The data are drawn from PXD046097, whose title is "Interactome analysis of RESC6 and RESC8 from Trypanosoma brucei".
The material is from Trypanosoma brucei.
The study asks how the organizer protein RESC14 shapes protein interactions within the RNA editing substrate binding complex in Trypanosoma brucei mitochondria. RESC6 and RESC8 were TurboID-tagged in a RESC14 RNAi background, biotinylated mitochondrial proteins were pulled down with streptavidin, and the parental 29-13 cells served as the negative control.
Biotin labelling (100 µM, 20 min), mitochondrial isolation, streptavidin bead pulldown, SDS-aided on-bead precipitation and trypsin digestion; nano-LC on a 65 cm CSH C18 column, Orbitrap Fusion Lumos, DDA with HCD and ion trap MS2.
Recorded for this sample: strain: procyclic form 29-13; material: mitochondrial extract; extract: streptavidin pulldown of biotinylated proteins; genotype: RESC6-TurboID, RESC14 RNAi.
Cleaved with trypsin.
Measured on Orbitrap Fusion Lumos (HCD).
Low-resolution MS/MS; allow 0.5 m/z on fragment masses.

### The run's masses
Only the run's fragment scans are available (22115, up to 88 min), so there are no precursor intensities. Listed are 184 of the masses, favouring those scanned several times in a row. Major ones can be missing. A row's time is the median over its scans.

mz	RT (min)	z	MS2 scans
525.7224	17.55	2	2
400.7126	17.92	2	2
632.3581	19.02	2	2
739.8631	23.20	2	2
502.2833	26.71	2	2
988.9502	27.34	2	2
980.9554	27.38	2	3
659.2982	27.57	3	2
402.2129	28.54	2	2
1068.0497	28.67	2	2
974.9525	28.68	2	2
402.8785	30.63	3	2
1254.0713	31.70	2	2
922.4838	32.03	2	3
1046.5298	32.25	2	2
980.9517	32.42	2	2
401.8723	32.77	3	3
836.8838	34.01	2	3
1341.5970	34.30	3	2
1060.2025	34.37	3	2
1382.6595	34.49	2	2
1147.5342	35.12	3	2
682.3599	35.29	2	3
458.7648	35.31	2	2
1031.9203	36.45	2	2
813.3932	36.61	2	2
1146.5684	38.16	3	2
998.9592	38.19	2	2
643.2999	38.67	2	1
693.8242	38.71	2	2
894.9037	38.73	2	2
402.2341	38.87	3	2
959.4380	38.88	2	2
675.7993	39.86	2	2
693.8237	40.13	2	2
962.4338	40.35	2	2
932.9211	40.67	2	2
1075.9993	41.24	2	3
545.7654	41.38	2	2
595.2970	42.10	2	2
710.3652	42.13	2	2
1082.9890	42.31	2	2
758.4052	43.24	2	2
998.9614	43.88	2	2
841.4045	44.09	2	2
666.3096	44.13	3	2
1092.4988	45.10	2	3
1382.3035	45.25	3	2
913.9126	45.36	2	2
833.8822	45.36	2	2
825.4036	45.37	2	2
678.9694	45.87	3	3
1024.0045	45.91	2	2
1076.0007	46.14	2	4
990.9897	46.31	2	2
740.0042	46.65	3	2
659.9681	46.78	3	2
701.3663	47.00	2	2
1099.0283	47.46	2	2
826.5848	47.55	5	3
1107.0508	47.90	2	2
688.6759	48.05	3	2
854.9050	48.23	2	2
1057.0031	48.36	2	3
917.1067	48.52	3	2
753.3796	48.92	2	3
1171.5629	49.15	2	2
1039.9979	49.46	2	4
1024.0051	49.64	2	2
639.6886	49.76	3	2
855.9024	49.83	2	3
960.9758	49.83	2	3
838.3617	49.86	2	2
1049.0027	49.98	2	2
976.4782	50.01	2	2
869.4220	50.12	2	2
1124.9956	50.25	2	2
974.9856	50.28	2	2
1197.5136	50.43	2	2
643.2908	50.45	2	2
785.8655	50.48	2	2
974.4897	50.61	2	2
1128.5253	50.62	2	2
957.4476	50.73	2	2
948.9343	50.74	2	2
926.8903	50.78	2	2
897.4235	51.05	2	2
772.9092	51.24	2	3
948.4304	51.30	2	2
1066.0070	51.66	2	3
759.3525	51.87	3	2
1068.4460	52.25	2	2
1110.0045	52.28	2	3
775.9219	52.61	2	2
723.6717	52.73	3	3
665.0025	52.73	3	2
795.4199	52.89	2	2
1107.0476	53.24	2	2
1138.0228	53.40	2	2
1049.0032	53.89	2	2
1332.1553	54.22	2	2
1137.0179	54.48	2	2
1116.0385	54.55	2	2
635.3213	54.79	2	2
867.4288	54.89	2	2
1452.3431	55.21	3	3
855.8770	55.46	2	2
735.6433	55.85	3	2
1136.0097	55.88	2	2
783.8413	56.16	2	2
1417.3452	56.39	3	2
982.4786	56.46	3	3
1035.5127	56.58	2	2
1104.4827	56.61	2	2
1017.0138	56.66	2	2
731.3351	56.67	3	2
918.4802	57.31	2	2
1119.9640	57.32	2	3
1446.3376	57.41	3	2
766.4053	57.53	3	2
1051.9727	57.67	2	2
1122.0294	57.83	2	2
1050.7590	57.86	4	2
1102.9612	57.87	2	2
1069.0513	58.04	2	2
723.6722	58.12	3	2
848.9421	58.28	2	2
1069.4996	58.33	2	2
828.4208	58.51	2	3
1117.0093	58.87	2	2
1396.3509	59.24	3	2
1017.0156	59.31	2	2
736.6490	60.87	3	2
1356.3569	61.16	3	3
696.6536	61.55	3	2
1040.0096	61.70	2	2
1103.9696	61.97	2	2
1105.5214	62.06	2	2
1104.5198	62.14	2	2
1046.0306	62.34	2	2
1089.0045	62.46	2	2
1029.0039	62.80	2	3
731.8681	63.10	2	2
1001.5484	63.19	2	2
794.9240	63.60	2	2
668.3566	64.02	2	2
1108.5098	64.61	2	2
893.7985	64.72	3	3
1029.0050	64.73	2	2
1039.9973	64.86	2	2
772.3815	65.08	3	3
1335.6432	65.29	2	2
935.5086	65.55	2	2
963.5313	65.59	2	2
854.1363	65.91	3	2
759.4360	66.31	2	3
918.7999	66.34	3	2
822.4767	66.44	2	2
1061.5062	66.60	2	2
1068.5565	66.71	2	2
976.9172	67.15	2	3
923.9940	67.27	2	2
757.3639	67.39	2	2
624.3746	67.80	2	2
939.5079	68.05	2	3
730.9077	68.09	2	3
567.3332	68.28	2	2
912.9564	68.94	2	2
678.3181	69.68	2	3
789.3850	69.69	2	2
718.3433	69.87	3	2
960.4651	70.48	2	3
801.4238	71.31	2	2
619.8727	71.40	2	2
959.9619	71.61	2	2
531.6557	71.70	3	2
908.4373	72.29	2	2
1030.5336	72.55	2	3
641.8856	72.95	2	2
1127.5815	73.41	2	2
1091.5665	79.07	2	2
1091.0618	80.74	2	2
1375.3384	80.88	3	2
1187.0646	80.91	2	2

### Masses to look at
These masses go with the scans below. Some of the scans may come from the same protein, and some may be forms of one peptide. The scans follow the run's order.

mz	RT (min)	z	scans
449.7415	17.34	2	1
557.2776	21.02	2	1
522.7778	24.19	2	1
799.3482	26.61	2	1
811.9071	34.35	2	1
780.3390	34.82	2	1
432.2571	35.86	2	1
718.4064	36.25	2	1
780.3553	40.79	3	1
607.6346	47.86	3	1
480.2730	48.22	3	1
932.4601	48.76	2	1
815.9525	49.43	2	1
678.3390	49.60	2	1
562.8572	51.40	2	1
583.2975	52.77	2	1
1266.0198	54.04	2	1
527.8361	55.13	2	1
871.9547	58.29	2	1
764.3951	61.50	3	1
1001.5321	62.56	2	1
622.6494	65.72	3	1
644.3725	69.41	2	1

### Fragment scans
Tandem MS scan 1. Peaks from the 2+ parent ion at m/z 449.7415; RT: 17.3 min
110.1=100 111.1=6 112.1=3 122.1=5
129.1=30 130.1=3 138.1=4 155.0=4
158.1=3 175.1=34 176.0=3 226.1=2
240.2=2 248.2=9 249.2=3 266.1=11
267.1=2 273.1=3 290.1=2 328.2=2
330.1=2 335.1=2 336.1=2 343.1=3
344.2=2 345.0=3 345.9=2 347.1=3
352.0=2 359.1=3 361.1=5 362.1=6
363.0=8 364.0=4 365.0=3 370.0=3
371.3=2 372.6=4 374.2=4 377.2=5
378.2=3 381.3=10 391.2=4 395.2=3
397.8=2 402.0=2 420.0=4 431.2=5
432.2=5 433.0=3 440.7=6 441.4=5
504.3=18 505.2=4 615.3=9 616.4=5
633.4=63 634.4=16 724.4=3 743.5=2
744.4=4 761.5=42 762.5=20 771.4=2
Shortlist:
1. HKELTDR - almost certain, 99%
Source protein: Uncharacterized protein (Tb04.5D20.670, Q57US3)
What each peak is:
m/z 175.1: y1
m/z 290.1: y2
m/z 391.2: y3
m/z 504.3: y4
m/z 633.4: y5
m/z 761.5: y6
m/z 381.3: y6++
m/z 266.1: b2
m/z 395.2: b3
m/z 724.4: b6
m/z 374.2: y3-NH3
m/z 615.3: y5-H2O
m/z 743.5: y6-H2O
m/z 744.4: y6-NH3
m/z 248.2: b2-H2O
m/z 377.2: b3-H2O
m/z 505.2: y4 13C
m/z 616.4: y5-H2O 13C
m/z 634.4: y5 13C
m/z 762.5: y6 13C

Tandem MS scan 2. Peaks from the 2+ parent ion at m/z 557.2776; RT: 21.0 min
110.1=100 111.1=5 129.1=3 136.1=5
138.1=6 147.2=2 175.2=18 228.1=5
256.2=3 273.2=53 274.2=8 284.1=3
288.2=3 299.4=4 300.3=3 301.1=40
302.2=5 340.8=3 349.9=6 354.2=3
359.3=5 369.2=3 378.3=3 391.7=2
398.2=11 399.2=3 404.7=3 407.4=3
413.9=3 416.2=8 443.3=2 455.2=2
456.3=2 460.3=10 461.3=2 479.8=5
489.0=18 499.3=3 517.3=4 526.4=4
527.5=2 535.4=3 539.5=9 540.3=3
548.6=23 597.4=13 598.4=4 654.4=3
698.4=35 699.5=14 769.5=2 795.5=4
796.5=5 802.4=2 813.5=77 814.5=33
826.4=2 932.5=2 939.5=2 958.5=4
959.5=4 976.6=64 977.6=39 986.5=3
Shortlist:
1. HYDTHTAIR - almost certain, 99%
Source protein: Uncharacterized protein (Tb11.01.6320, Q381W5)
What each peak is:
m/z 175.2: y1
m/z 288.2: y2
m/z 359.3: y3
m/z 460.3: y4
m/z 597.4: y5
m/z 698.4: y6
m/z 813.5: y7
m/z 976.6: y8
m/z 489.0: y8++
m/z 301.1: b2
m/z 416.2: b3
m/z 517.3: b4
m/z 654.4: b5
m/z 826.4: b7
m/z 939.5: b8
m/z 443.3: y4-NH3
m/z 795.5: y7-H2O
m/z 796.5: y7-NH3
m/z 958.5: y8-H2O
m/z 959.5: y8-NH3
m/z 398.2: b3-H2O
m/z 499.3: b4-H2O
m/z 273.2: a2
m/z 548.6: precursor-H2O++
m/z 136.1: imm. Y
m/z 461.3: y4 13C
m/z 598.4: y5 13C
m/z 699.5: y6 13C
m/z 814.5: y7 13C
m/z 977.6: y8 13C

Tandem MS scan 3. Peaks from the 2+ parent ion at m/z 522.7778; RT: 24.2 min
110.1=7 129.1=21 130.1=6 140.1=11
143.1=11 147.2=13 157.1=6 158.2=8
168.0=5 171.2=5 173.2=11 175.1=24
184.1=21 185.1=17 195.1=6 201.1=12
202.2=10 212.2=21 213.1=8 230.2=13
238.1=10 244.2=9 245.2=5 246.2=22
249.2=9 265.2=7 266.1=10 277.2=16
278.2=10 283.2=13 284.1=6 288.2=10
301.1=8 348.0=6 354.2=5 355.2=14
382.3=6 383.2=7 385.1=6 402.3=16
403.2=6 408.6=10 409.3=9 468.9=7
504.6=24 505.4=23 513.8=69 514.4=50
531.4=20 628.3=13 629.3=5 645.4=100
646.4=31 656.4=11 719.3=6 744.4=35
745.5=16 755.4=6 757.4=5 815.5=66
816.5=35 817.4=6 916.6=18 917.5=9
Shortlist:
1. QTAVNENIR - almost certain, 99%
Source protein: 40S ribosomal proteins S11, putative (Tb10.70.7695, Q38CI4)
What each peak is:
m/z 175.1: y1
m/z 288.2: y2
m/z 402.3: y3
m/z 531.4: y4
m/z 266.1: y4++
m/z 645.4: y5
m/z 744.4: y6
m/z 815.5: y7
m/z 916.6: y8
m/z 230.2: b2
m/z 301.1: b3
m/z 757.4: b7
m/z 157.1: y1-H2O
m/z 158.2: y1-NH3
m/z 628.3: y5-NH3
m/z 212.2: b2-H2O
m/z 283.2: b3-H2O
m/z 382.3: b4-H2O
m/z 383.2: b4-NH3
m/z 513.8: precursor-H2O++
m/z 403.2: y3 13C
m/z 629.3: y5-NH3 13C
m/z 646.4: y5 13C
m/z 745.5: y6 13C
m/z 816.5: y7 13C
m/z 917.5: y8 13C

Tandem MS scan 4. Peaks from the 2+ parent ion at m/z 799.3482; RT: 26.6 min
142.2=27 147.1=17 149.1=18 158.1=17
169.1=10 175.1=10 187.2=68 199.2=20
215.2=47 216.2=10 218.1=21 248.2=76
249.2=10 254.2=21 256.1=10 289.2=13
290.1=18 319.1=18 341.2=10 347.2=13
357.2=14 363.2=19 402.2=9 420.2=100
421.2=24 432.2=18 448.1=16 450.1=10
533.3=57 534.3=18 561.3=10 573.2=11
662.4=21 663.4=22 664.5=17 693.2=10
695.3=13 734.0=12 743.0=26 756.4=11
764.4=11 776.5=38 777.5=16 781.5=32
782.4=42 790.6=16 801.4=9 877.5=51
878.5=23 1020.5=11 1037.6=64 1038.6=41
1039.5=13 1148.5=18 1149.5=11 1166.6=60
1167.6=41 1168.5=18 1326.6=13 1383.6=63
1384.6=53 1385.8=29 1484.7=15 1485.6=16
Shortlist:
1. ITGC(+57.02)EC(+57.02)TNEIGDTK - almost certain, 99%
Source protein: Uncharacterized protein (Tb11.01.6320, Q381W5)
What each peak is:
m/z 147.1: y1
m/z 248.2: y2
m/z 363.2: y3
m/z 420.2: y4
m/z 533.3: y5
m/z 662.4: y6
m/z 776.5: y7
m/z 877.5: y8
m/z 1037.6: y9
m/z 1166.6: y10
m/z 1326.6: y11
m/z 1383.6: y12
m/z 1484.7: y13
m/z 743.0: y13++
m/z 215.2: b2
m/z 432.2: b4
m/z 561.3: b5
m/z 402.2: y4-H2O
m/z 1020.5: y9-NH3
m/z 1148.5: y10-H2O
m/z 734.0: y13-H2O++
m/z 254.2: b3-H2O
m/z 187.2: a2
m/z 790.6: precursor-H2O++
m/z 421.2: y4 13C
m/z 534.3: y5 13C
m/z 777.5: y7 13C
m/z 878.5: y8 13C
m/z 1038.6: y9 13C
m/z 1167.6: y10 13C
m/z 1384.6: y12 13C
m/z 1485.6: y13 13C

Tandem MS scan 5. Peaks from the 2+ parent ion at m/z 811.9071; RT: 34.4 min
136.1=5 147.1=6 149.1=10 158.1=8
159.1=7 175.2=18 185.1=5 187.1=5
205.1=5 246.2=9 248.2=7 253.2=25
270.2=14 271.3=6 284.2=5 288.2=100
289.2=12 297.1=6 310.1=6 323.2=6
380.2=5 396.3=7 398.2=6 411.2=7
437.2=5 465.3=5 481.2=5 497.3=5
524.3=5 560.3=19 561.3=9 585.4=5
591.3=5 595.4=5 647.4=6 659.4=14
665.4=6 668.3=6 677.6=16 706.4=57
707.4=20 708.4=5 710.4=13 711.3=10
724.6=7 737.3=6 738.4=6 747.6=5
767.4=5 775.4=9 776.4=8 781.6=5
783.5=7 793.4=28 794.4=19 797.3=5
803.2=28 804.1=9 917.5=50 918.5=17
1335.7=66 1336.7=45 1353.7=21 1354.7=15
Shortlist:
1. LRPSHDGPSWSDLR - highly likely, 90%
Source protein: Uncharacterized protein (Tb09.160.3050, Q38F97)
What each peak is:
m/z 175.2: y1
m/z 288.2: y2
m/z 917.5: y8
m/z 585.4: y10++
m/z 1353.7: y12
m/z 677.6: y12++
m/z 270.2: b2
m/z 591.3: b5
m/z 706.4: b6
m/z 1335.7: b12
m/z 158.1: y1-NH3
m/z 253.2: b2-NH3
m/z 437.2: b4-NH3
m/z 659.4: y5-NH3 or b12-H2O++
m/z 803.2: precursor-H2O++
m/z 707.4: b6 13C
m/z 918.5: y8 13C
m/z 1336.7: b12 13C
m/z 1354.7: y12 13C

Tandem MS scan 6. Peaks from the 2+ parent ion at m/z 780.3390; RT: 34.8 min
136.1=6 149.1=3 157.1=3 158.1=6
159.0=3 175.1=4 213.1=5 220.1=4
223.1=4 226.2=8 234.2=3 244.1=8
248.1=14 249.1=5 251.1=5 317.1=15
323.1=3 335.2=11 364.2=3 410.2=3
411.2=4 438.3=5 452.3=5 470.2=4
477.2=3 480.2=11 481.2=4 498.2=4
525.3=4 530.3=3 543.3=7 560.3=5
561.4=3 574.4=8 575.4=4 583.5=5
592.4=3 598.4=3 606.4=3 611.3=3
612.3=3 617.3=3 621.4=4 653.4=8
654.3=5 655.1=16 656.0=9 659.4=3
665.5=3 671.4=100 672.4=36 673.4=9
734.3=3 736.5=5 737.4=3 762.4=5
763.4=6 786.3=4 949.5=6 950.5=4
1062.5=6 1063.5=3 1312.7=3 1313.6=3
Shortlist:
1. SC(+57.02)SYIYDPPNESK - almost certain, 99%
Source protein: Uncharacterized protein (Tb09.160.3050, Q38F97)
What each peak is:
m/z 234.2: y2
m/z 477.2: y4
m/z 574.4: y5
m/z 671.4: y6
m/z 786.3: y7
m/z 949.5: y8
m/z 1062.5: y9
m/z 1312.7: y11
m/z 248.1: b2
m/z 335.2: b3
m/z 498.2: b4
m/z 611.3: b5
m/z 653.4: y6-H2O
m/z 317.1: b3-H2O
m/z 480.2: b4-H2O
m/z 220.1: a2
m/z 470.2: a4
m/z 136.1: imm. Y
m/z 481.2: b4-H2O 13C
m/z 672.4: y6 13C
m/z 950.5: y8 13C
m/z 1063.5: y9 13C
m/z 1313.6: y11 13C

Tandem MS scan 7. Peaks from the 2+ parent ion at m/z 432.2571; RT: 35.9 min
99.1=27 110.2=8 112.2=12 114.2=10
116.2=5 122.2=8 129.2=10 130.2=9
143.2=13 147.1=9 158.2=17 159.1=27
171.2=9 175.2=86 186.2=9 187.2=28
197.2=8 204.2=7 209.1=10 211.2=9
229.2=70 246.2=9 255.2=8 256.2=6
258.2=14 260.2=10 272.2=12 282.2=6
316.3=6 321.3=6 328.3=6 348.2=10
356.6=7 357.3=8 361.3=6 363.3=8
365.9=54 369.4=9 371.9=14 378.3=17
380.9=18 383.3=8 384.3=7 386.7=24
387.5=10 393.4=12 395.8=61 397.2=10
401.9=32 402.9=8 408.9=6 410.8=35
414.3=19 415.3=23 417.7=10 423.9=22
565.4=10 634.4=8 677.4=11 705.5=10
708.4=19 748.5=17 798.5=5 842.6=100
Shortlist: no reliable match

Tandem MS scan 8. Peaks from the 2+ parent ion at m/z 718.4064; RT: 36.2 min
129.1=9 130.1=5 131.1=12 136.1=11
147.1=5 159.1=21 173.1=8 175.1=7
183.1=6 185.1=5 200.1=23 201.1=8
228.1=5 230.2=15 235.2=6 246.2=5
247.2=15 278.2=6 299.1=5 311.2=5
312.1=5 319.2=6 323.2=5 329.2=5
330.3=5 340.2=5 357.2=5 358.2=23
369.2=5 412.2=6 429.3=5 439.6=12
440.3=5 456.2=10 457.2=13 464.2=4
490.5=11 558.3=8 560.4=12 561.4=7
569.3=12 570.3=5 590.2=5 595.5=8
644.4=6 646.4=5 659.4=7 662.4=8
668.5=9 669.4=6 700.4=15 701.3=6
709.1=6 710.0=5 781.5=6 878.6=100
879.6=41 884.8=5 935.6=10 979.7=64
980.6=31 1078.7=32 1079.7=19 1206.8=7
Shortlist:
1. SAAQVTPIVLHSGR - almost certain, 99%
Source protein: Uncharacterized protein (Tb11.01.6320, Q381W5)
What each peak is:
m/z 175.1: y1
m/z 319.2: y3
m/z 456.2: y4
m/z 569.3: y5
m/z 668.5: y6
m/z 781.5: y7
m/z 878.6: y8
m/z 979.7: y9
m/z 490.5: y9++
m/z 1078.7: y10
m/z 1206.8: y11
m/z 159.1: b2
m/z 230.2: b3
m/z 358.2: b4
m/z 457.2: b5
m/z 558.3: b6
m/z 340.2: b4-H2O
m/z 131.1: a2
m/z 429.3: a5
m/z 570.3: y5 13C
m/z 879.6: y8 13C
m/z 1079.7: y10 13C

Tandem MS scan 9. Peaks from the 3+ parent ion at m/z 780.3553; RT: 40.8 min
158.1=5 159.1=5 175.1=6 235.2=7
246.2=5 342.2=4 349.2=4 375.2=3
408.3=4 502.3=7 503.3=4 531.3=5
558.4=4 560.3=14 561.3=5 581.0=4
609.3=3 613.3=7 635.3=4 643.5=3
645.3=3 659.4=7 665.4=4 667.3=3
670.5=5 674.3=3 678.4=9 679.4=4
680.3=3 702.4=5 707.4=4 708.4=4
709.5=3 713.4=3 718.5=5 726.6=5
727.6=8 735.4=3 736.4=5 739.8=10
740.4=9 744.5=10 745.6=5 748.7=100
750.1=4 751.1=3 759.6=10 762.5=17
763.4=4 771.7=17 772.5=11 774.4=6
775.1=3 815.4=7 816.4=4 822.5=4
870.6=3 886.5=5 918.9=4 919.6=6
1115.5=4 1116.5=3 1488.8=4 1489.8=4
Shortlist:
1. C(+57.02)PEDPHNPYLTQAHFVC(+57.02)PR via the M+1 peak - highly likely, 90%
Source protein: G domain-containing protein (Tb09.211.3900, Q38DB9)
What each peak is:
m/z 175.1: y1
m/z 531.3: y4
m/z 678.4: y5
m/z 815.4: y6
m/z 408.3: y6++
m/z 886.5: y7
m/z 1115.5: y9
m/z 558.4: y9++
m/z 1488.8: y12
m/z 870.6: y14++
m/z 502.3: b4
m/z 736.4: b6
m/z 762.5: b13++
m/z 679.4: y5 13C
m/z 816.4: y6 13C
m/z 1116.5: y9 13C
m/z 1489.8: y12 13C

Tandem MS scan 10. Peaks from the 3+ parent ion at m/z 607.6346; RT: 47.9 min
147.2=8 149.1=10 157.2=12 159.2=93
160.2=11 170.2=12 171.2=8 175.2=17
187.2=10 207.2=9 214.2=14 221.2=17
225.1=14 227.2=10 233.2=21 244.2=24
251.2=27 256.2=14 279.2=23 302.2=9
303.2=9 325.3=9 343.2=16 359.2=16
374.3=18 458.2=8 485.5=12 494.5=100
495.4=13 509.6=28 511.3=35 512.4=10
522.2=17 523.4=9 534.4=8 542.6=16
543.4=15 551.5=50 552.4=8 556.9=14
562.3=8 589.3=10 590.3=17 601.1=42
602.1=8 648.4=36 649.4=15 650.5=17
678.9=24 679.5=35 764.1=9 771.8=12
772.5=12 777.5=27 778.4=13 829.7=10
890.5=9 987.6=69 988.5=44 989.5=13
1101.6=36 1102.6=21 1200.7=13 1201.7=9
Shortlist:
1. YDWGVVNPLEHHAQR - almost certain, 99%
Source protein: Uncharacterized protein (Tb04.5D20.670, Q57US3)
What each peak is:
m/z 175.2: y1
m/z 303.2: y2
m/z 374.3: y3
m/z 511.3: y4
m/z 256.2: y4++
m/z 648.4: y5
m/z 777.5: y6
m/z 890.5: y7
m/z 987.6: y8
m/z 494.5: y8++
m/z 1101.6: y9
m/z 551.5: y9++
m/z 1200.7: y10
m/z 601.1: y10++
m/z 650.5: y11++
m/z 678.9: y12++
m/z 829.7: y14++
m/z 279.2: b2
m/z 522.2: b4
m/z 157.2: y1-H2O
m/z 251.2: a2
m/z 159.2: imm. W
m/z 512.4: y4 13C
m/z 649.4: y5 13C
m/z 778.4: y6 13C
m/z 988.5: y8 13C
m/z 1102.6: y9 13C
m/z 1201.7: y10 13C

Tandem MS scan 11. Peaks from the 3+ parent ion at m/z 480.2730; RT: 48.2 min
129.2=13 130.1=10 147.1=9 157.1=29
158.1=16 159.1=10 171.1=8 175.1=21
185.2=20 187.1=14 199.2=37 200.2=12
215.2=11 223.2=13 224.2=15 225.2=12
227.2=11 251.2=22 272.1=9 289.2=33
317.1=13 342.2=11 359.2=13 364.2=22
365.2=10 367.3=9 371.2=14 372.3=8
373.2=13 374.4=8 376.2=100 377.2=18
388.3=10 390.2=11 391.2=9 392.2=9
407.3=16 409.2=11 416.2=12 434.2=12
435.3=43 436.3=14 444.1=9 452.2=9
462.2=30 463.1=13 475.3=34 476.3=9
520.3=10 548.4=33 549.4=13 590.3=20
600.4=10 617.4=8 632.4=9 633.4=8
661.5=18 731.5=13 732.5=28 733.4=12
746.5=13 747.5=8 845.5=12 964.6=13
Shortlist:
1. AILHILSTDVSGGR - almost certain, 99%
Source protein: Uncharacterized protein (Tb09.160.3050, Q38F97)
What each peak is:
m/z 175.1: y1
m/z 289.2: y3
m/z 376.2: y4
m/z 475.3: y5
m/z 590.3: y6
m/z 185.2: b2
m/z 435.3: b4
m/z 548.4: b5
m/z 661.5: b6
m/z 964.6: b9
m/z 215.2: y2-NH3
m/z 272.1: y3-NH3
m/z 359.2: y4-NH3
m/z 407.3: a4
m/z 520.3: a5
m/z 157.1: a2 or y1-H2O
m/z 377.2: y4 13C
m/z 436.3: b4 13C
m/z 476.3: y5 13C
m/z 549.4: b5 13C

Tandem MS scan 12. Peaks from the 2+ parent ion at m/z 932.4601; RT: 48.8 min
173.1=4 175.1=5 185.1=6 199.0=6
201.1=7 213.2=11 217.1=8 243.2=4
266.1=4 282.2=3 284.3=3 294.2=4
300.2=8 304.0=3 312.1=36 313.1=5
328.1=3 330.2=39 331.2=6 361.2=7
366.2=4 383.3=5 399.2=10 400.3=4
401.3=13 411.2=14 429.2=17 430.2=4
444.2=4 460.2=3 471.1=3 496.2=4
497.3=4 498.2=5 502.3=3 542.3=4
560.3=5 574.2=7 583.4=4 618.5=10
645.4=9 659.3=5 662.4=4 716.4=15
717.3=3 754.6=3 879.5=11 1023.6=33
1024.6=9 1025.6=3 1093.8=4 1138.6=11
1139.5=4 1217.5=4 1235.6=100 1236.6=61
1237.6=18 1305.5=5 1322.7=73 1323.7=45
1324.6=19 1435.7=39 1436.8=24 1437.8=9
Shortlist:
1. ESLVLSPDGSYAANVGER - almost certain, 99%
Source protein: Uncharacterized protein (Tb09.160.3050, Q38F97)
What each peak is:
m/z 175.1: y1
m/z 361.2: y3
m/z 460.2: y4
m/z 574.2: y5
m/z 645.4: y6
m/z 716.4: y7
m/z 879.5: y8
m/z 1023.6: y10
m/z 1138.6: y11
m/z 1235.6: y12
m/z 618.5: y12++
m/z 1322.7: y13
m/z 1435.7: y14
m/z 217.1: b2
m/z 330.2: b3
m/z 429.2: b4
m/z 542.3: b5
m/z 1217.5: y12-H2O
m/z 199.0: b2-H2O
m/z 312.1: b3-H2O
m/z 411.2: b4-H2O
m/z 401.3: a4
m/z 430.2: b4 13C
m/z 717.3: y7 13C
m/z 1024.6: y10 13C
m/z 1139.5: y11 13C
m/z 1236.6: y12 13C
m/z 1323.7: y13 13C
m/z 1436.8: y14 13C

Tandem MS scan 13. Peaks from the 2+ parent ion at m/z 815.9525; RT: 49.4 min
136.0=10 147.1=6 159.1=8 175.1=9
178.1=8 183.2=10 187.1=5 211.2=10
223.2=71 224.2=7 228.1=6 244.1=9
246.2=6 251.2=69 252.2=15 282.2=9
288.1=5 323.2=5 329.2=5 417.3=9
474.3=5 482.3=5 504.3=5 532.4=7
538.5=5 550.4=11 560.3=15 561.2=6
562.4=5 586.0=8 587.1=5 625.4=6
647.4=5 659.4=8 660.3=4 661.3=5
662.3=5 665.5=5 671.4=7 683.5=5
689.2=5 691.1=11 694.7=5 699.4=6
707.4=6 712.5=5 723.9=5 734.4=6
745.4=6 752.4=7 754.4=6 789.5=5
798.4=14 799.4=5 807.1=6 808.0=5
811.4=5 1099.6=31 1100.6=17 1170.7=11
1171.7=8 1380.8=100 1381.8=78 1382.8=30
Shortlist:
1. HLPLAPTQLQDELR - almost certain, 99%
Source protein: G domain-containing protein (Tb09.211.3900, Q38DB9)
What each peak is:
m/z 175.1: y1
m/z 288.1: y2
m/z 417.3: y3
m/z 660.3: y5
m/z 1099.6: y9
m/z 1170.7: y10
m/z 586.0: y10++
m/z 1380.8: y12
m/z 691.1: y12++
m/z 251.2: b2
m/z 712.5: b7-H2O
m/z 223.2: a2
m/z 504.3: a5
m/z 550.4: y9++ or b10++
m/z 807.1: precursor-H2O++
m/z 1100.6: y9 13C
m/z 1171.7: y10 13C
m/z 1381.8: y12 13C

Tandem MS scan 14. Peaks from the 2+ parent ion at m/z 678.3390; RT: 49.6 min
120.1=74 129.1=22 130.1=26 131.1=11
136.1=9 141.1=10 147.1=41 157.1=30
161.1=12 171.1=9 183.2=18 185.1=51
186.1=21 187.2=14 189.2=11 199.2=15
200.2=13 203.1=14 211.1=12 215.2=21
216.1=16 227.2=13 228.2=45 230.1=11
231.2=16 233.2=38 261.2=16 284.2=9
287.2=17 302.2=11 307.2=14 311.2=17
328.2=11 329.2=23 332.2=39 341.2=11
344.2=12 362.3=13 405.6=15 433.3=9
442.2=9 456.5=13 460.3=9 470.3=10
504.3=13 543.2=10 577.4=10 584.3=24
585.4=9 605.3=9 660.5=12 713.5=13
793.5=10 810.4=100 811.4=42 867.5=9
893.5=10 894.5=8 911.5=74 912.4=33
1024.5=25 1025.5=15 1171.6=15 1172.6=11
Shortlist:
1. LAFITPENYC(+57.02)K - almost certain, 99%
Source protein: Uncharacterized protein (Tb09.160.3050, Q38F97)
What each peak is:
m/z 147.1: y1
m/z 307.2: y2
m/z 470.3: y3
m/z 584.3: y4
m/z 810.4: y6
m/z 911.5: y7
m/z 456.5: y7++
m/z 1024.5: y8
m/z 1171.6: y9
m/z 185.1: b2
m/z 332.2: b3
m/z 129.1: y1-H2O
m/z 130.1: y1-NH3
m/z 157.1: a2
m/z 120.1: imm. F
m/z 136.1: imm. Y
m/z 585.4: y4 13C
m/z 811.4: y6 13C
m/z 912.4: y7 13C
m/z 1025.5: y8 13C
m/z 1172.6: y9 13C

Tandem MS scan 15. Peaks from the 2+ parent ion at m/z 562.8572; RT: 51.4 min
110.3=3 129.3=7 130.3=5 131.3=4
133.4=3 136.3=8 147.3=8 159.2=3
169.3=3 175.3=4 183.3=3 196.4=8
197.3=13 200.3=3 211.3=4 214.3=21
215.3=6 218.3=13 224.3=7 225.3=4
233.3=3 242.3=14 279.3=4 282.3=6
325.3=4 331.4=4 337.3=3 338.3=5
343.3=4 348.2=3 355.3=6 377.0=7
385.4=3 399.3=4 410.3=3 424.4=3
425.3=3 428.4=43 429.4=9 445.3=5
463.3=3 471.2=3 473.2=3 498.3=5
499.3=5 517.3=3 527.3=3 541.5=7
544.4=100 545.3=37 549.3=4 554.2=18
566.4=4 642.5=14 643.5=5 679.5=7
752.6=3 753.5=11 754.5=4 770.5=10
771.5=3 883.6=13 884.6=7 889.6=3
Shortlist:
1. QLLQTLPLAK - almost certain, 99%
Source protein: Uncharacterized protein (Tb04.5D20.670, Q57US3)
What each peak is:
m/z 147.3: y1
m/z 218.3: y2
m/z 331.4: y3
m/z 428.4: y4
m/z 541.5: y5
m/z 642.5: y6
m/z 770.5: y7
m/z 883.6: y8
m/z 242.3: b2
m/z 355.3: b3
m/z 200.3: y2-H2O
m/z 752.6: y7-H2O
m/z 753.5: y7-NH3
m/z 224.3: b2-H2O
m/z 337.3: b3-H2O
m/z 338.3: b3-NH3
m/z 566.4: b5-H2O
m/z 679.5: b6-H2O
m/z 889.6: b8-H2O
m/z 214.3: a2
m/z 554.2: precursor-H2O++
m/z 429.4: y4 13C
m/z 643.5: y6 13C
m/z 754.5: y7-NH3 13C
m/z 771.5: y7 13C
m/z 884.6: y8 13C

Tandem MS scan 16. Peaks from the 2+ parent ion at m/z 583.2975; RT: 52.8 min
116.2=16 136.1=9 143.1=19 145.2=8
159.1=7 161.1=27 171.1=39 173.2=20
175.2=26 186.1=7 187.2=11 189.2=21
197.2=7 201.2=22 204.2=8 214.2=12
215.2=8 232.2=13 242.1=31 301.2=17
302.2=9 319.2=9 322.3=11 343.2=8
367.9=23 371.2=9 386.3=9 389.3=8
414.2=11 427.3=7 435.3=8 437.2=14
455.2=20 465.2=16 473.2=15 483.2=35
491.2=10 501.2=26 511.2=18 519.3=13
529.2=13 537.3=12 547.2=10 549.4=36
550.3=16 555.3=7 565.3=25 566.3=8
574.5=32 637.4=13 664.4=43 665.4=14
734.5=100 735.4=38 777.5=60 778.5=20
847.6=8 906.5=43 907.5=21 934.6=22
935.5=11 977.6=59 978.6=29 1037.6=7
Shortlist:
1. STAELDNLFR - almost certain, 99%
Source protein: CS domain-containing protein (Tb11.01.3290, Q383D2)
What each peak is:
m/z 175.2: y1
m/z 322.3: y2
m/z 435.3: y3
m/z 549.4: y4
m/z 664.4: y5
m/z 777.5: y6
m/z 906.5: y7
m/z 977.6: y8
m/z 189.2: b2
m/z 389.3: b4
m/z 171.1: b2-H2O
m/z 242.1: b3-H2O
m/z 371.2: b4-H2O
m/z 161.1: a2
m/z 232.2: a3
m/z 574.5: precursor-H2O++
m/z 550.3: y4 13C
m/z 665.4: y5 13C
m/z 778.5: y6 13C
m/z 907.5: y7 13C
m/z 978.6: y8 13C

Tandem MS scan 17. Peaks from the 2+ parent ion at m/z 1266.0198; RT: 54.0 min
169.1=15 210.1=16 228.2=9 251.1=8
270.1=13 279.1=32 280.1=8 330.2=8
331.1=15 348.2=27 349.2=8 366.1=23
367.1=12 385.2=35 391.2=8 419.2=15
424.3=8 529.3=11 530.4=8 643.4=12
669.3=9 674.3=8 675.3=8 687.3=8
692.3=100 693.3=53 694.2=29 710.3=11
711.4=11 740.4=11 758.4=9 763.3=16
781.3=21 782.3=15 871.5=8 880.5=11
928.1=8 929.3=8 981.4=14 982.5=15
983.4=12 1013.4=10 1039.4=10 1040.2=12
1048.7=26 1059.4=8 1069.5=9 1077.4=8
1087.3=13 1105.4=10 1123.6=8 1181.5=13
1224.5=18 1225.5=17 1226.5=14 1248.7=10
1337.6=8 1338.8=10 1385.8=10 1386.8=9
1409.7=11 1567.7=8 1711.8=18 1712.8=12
Shortlist: no reliable match

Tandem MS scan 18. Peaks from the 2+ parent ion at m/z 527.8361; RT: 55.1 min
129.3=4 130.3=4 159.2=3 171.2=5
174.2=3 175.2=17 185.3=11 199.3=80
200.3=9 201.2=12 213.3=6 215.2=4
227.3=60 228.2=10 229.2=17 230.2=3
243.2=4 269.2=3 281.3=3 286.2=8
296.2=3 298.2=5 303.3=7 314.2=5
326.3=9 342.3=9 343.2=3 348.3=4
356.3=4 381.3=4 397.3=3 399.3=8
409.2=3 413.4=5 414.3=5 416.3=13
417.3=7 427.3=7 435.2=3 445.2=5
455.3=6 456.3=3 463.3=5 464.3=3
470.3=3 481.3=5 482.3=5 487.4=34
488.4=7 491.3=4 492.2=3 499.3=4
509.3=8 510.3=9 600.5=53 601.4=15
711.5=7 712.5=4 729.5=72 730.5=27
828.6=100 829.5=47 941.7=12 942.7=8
Shortlist:
1. LLVELALQR - almost certain, 99%
Source protein: Uncharacterized protein (Tb09.160.3050, Q38F97)
What each peak is:
m/z 175.2: y1
m/z 303.3: y2
m/z 416.3: y3
m/z 487.4: y4
m/z 600.5: y5
m/z 729.5: y6
m/z 828.6: y7
m/z 941.7: y8
m/z 227.3: b2
m/z 326.3: b3
m/z 455.3: b4
m/z 286.2: y2-NH3
m/z 399.3: y3-NH3
m/z 470.3: y4-NH3
m/z 711.5: y6-H2O
m/z 199.3: a2
m/z 298.2: a3
m/z 427.3: a4
m/z 488.4: y4 13C
m/z 601.4: y5 13C
m/z 730.5: y6 13C
m/z 829.5: y7 13C
m/z 942.7: y8 13C

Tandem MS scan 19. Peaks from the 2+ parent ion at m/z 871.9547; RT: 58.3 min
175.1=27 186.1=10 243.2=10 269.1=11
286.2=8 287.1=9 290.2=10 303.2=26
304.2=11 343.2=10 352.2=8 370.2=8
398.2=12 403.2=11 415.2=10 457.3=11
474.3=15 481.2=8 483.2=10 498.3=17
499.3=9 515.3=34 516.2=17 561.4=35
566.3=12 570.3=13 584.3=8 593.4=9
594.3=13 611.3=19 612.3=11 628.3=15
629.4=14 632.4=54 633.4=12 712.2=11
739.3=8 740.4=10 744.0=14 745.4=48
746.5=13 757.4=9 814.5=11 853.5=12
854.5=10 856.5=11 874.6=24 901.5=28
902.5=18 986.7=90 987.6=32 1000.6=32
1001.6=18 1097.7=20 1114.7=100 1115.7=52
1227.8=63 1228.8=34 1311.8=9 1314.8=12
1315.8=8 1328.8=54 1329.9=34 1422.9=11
Shortlist:
1. GDGGQTLQLQLASALDR - almost certain, 99%
Source protein: Uncharacterized protein (Tb04.5D20.670, Q57US3)
What each peak is:
m/z 175.1: y1
m/z 290.2: y2
m/z 403.2: y3
m/z 474.3: y4
m/z 561.4: y5
m/z 632.4: y6
m/z 745.4: y7
m/z 986.7: y9
m/z 1114.7: y10
m/z 1227.8: y11
m/z 1328.8: y12
m/z 287.1: b4
m/z 415.2: b5
m/z 516.2: b6
m/z 629.4: b7
m/z 757.4: b8
m/z 457.3: y4-NH3
m/z 856.5: y8-NH3
m/z 1097.7: y10-NH3
m/z 1311.8: y12-NH3
m/z 269.1: b4-H2O
m/z 398.2: b5-NH3
m/z 498.3: b6-H2O
m/z 611.3: b7-H2O
m/z 739.3: b8-H2O
m/z 740.4: b8-NH3
m/z 853.5: b9-NH3
m/z 633.4: y6 13C
m/z 746.5: y7 13C
m/z 987.6: y9 13C
m/z 1115.7: y10 13C
m/z 1228.8: y11 13C
m/z 1329.9: y12 13C

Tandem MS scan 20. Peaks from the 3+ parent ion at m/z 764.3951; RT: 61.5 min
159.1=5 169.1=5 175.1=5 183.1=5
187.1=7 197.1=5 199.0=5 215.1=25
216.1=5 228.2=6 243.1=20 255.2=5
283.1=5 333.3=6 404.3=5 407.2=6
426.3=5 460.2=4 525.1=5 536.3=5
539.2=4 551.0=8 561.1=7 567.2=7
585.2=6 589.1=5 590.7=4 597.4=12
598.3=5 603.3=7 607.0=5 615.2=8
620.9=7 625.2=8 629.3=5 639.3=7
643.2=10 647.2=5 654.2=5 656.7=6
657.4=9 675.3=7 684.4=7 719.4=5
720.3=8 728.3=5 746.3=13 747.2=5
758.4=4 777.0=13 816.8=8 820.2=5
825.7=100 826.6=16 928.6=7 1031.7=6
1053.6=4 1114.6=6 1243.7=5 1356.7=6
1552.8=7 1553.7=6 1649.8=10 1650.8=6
Shortlist:
1. ELVGGSVPPVLEWSEDHSVVR - almost certain, 99%
Source protein: Uncharacterized protein (Tb04.29M18.620, Q583J5)
What each peak is:
m/z 175.1: y1
m/z 187.1: y3++
m/z 460.2: y4
m/z 597.4: y5
m/z 928.6: y8
m/z 1114.6: y9
m/z 1243.7: y10
m/z 1356.7: y11
m/z 728.3: y12++
m/z 1552.8: y13
m/z 777.0: y13++
m/z 1649.8: y14
m/z 825.7: y14++
m/z 243.1: b2
m/z 719.4: y12-H2O++
m/z 215.1: a2
m/z 159.1: imm. W
m/z 598.3: y5 13C
m/z 1553.7: y13 13C
m/z 1650.8: y14 13C

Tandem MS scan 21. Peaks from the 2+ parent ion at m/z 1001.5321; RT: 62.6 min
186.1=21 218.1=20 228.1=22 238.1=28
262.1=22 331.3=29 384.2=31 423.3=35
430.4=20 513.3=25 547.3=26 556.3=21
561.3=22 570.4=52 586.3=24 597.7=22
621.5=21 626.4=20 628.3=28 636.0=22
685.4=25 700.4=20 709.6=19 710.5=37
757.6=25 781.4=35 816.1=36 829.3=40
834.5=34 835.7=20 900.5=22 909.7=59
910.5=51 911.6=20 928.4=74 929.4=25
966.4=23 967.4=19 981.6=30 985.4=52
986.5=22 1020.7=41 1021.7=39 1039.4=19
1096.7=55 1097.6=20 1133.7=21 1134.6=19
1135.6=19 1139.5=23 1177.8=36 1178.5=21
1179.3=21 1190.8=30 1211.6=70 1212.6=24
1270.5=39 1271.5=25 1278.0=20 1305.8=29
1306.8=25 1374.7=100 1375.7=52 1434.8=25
Shortlist:
1. ALPSAQEDGISVGEAFVLAK - almost certain, 99%
Source protein: Molybdenum cofactor biosynthesis protein, putative (Tb11.01.3750, Q382Y9)
What each peak is:
m/z 218.1: y2
m/z 331.3: y3
m/z 430.4: y4
m/z 834.5: y8
m/z 1020.7: y10
m/z 1133.7: y11
m/z 1190.8: y12
m/z 1305.8: y13
m/z 1434.8: y14
m/z 909.7: y18++
m/z 900.5: y18-H2O++
m/z 835.7: y8 13C
m/z 1134.6: y11 13C
m/z 1306.8: y13 13C

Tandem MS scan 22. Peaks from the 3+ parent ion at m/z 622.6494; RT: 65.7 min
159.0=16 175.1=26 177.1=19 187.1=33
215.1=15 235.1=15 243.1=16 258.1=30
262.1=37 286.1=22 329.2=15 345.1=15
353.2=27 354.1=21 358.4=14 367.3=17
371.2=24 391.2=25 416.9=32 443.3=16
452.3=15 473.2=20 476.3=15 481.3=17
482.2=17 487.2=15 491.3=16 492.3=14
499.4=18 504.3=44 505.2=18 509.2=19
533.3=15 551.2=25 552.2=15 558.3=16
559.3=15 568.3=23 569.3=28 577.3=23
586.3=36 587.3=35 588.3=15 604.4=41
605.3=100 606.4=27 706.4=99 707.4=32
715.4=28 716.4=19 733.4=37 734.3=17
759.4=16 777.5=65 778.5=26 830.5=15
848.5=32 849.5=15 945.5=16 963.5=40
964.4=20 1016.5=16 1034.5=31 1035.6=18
Shortlist:
1. QELQSFVADAATTLESR - almost certain, 99%
Source protein: Uncharacterized protein (Tb11.01.2370, Q383L9)
What each peak is:
m/z 175.1: y1
m/z 262.1: y2
m/z 391.2: y3
m/z 504.3: y4
m/z 605.3: y5
m/z 706.4: y6
m/z 777.5: y7
m/z 848.5: y8
m/z 963.5: y9
m/z 1034.5: y10
m/z 258.1: b2
m/z 371.2: b3
m/z 499.4: b4
m/z 586.3: b5
m/z 733.4: b6
m/z 452.3: b8++
m/z 487.2: y4-NH3
m/z 759.4: y7-H2O
m/z 1016.5: y10-H2O
m/z 353.2: b3-H2O
m/z 481.3: b4-H2O
m/z 568.3: b5-H2O
m/z 569.3: b5-NH3
m/z 443.3: b8-H2O++
m/z 558.3: a5 or y11-H2O++
m/z 505.2: y4 13C
m/z 606.4: y5 13C
m/z 707.4: y6 13C
m/z 734.3: b6 13C
m/z 778.5: y7 13C
m/z 849.5: y8 13C
m/z 964.4: y9 13C
m/z 1035.6: y10 13C

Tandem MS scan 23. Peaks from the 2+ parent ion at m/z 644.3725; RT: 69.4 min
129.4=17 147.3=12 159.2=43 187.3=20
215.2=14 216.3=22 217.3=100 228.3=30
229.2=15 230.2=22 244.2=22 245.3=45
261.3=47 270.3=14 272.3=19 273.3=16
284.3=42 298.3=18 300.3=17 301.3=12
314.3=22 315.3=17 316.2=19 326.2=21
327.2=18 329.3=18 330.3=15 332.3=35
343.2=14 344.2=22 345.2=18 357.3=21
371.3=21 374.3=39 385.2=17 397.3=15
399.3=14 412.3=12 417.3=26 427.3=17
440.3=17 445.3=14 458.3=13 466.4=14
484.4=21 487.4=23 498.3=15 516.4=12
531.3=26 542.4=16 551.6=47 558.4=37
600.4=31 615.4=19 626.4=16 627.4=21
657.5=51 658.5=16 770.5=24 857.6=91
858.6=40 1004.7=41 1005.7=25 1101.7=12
Shortlist:
1. DAPFSIVAIINK - almost certain, 99%
Source protein: Uncharacterized protein (Tb11.01.6320, Q381W5)
What each peak is:
m/z 147.3: y1
m/z 261.3: y2
m/z 374.3: y3
m/z 487.4: y4
m/z 558.4: y5
m/z 657.5: y6
m/z 329.3: y6++
m/z 770.5: y7
m/z 857.6: y8
m/z 1004.7: y9
m/z 1101.7: y10
m/z 551.6: y10++
m/z 187.3: b2
m/z 284.3: b3
m/z 244.2: y2-NH3
m/z 357.3: y3-NH3
m/z 159.2: a2
m/z 658.5: y6 13C
m/z 858.6: y8 13C
m/z 1005.7: y9 13C

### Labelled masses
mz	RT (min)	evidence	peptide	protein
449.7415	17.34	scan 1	HKELTDR	Tb04.5D20.670
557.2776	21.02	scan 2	HYDTHTAIR	Uncharacterized protein (Q381W5)
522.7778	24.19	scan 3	QTAVNENIR	40S ribosomal proteins S11, putative (Q38CI4)
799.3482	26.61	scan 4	ITGC(+57.02)EC(+57.02)TNEIGDTK	Uncharacterized protein (Q381W5)
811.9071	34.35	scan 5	LRPSHDGPSWSDLR	Uncharacterized protein (Q38F97)
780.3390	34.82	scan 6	SC(+57.02)SYIYDPPNESK	Uncharacterized protein (Q38F97)
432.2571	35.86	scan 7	unassigned	-
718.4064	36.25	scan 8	SAAQVTPIVLHSGR	Uncharacterized protein (Q381W5)
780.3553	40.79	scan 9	C(+57.02)PEDPHNPYLTQAHFVC(+57.02)PR via the M+1 peak	G domain-containing protein (Q38DB9)
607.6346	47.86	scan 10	YDWGVVNPLEHHAQR	Tb04.5D20.670
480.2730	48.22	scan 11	AILHILSTDVSGGR	Uncharacterized protein (Q38F97)
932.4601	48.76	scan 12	ESLVLSPDGSYAANVGER	Uncharacterized protein (Q38F97)
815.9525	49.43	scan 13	HLPLAPTQLQDELR	G domain-containing protein (Q38DB9)
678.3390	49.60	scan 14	LAFITPENYC(+57.02)K	Uncharacterized protein (Q38F97)
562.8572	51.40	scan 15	QLLQTLPLAK	Tb04.5D20.670
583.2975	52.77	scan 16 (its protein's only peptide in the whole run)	STAELDNLFR	CS domain-containing protein (Q383D2) (rests on one peptide)
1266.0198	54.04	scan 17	unassigned	-
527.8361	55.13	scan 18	LLVELALQR	Uncharacterized protein (Q38F97)
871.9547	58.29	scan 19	GDGGQTLQLQLASALDR	Tb04.5D20.670
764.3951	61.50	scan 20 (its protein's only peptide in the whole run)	ELVGGSVPPVLEWSEDHSVVR	Tb04.29M18.620 (rests on one peptide)
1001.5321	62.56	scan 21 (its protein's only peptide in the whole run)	ALPSAQEDGISVGEAFVLAK	Molybdenum cofactor biosynthesis protein, putative (Q382Y9) (rests on one peptide)
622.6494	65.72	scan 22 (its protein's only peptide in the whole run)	QELQSFVADAATTLESR	Uncharacterized protein (Q383L9) (rests on one peptide)
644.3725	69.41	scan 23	DAPFSIVAIINK	Uncharacterized protein (Q381W5)

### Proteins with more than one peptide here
- Scans 1, 10, 15 and 19: 4 peptides of Uncharacterized protein (Tb04.5D20.670, Q57US3). These scans cover residues 4-13, 59-75, 98-112 and 153-159 of its 203 residues.
- Scans 2, 4, 8 and 23: 4 peptides of Uncharacterized protein (Tb11.01.6320, Q381W5). These scans cover residues 57-70, 421-432, 454-462 and 523-536 of its 547 residues.
- Scans 5, 6, 11, 12, 14 and 18: 6 peptides of Uncharacterized protein (Tb09.160.3050, Q38F97). These scans cover residues 120-143, 206-219, 237-250, 255-272 and 385-393 of its 431 residues.
- Scans 9 and 13: 2 peptides of G domain-containing protein (Tb09.211.3900, Q38DB9). These scans cover residues 327-340 and 460-478 of its 634 residues.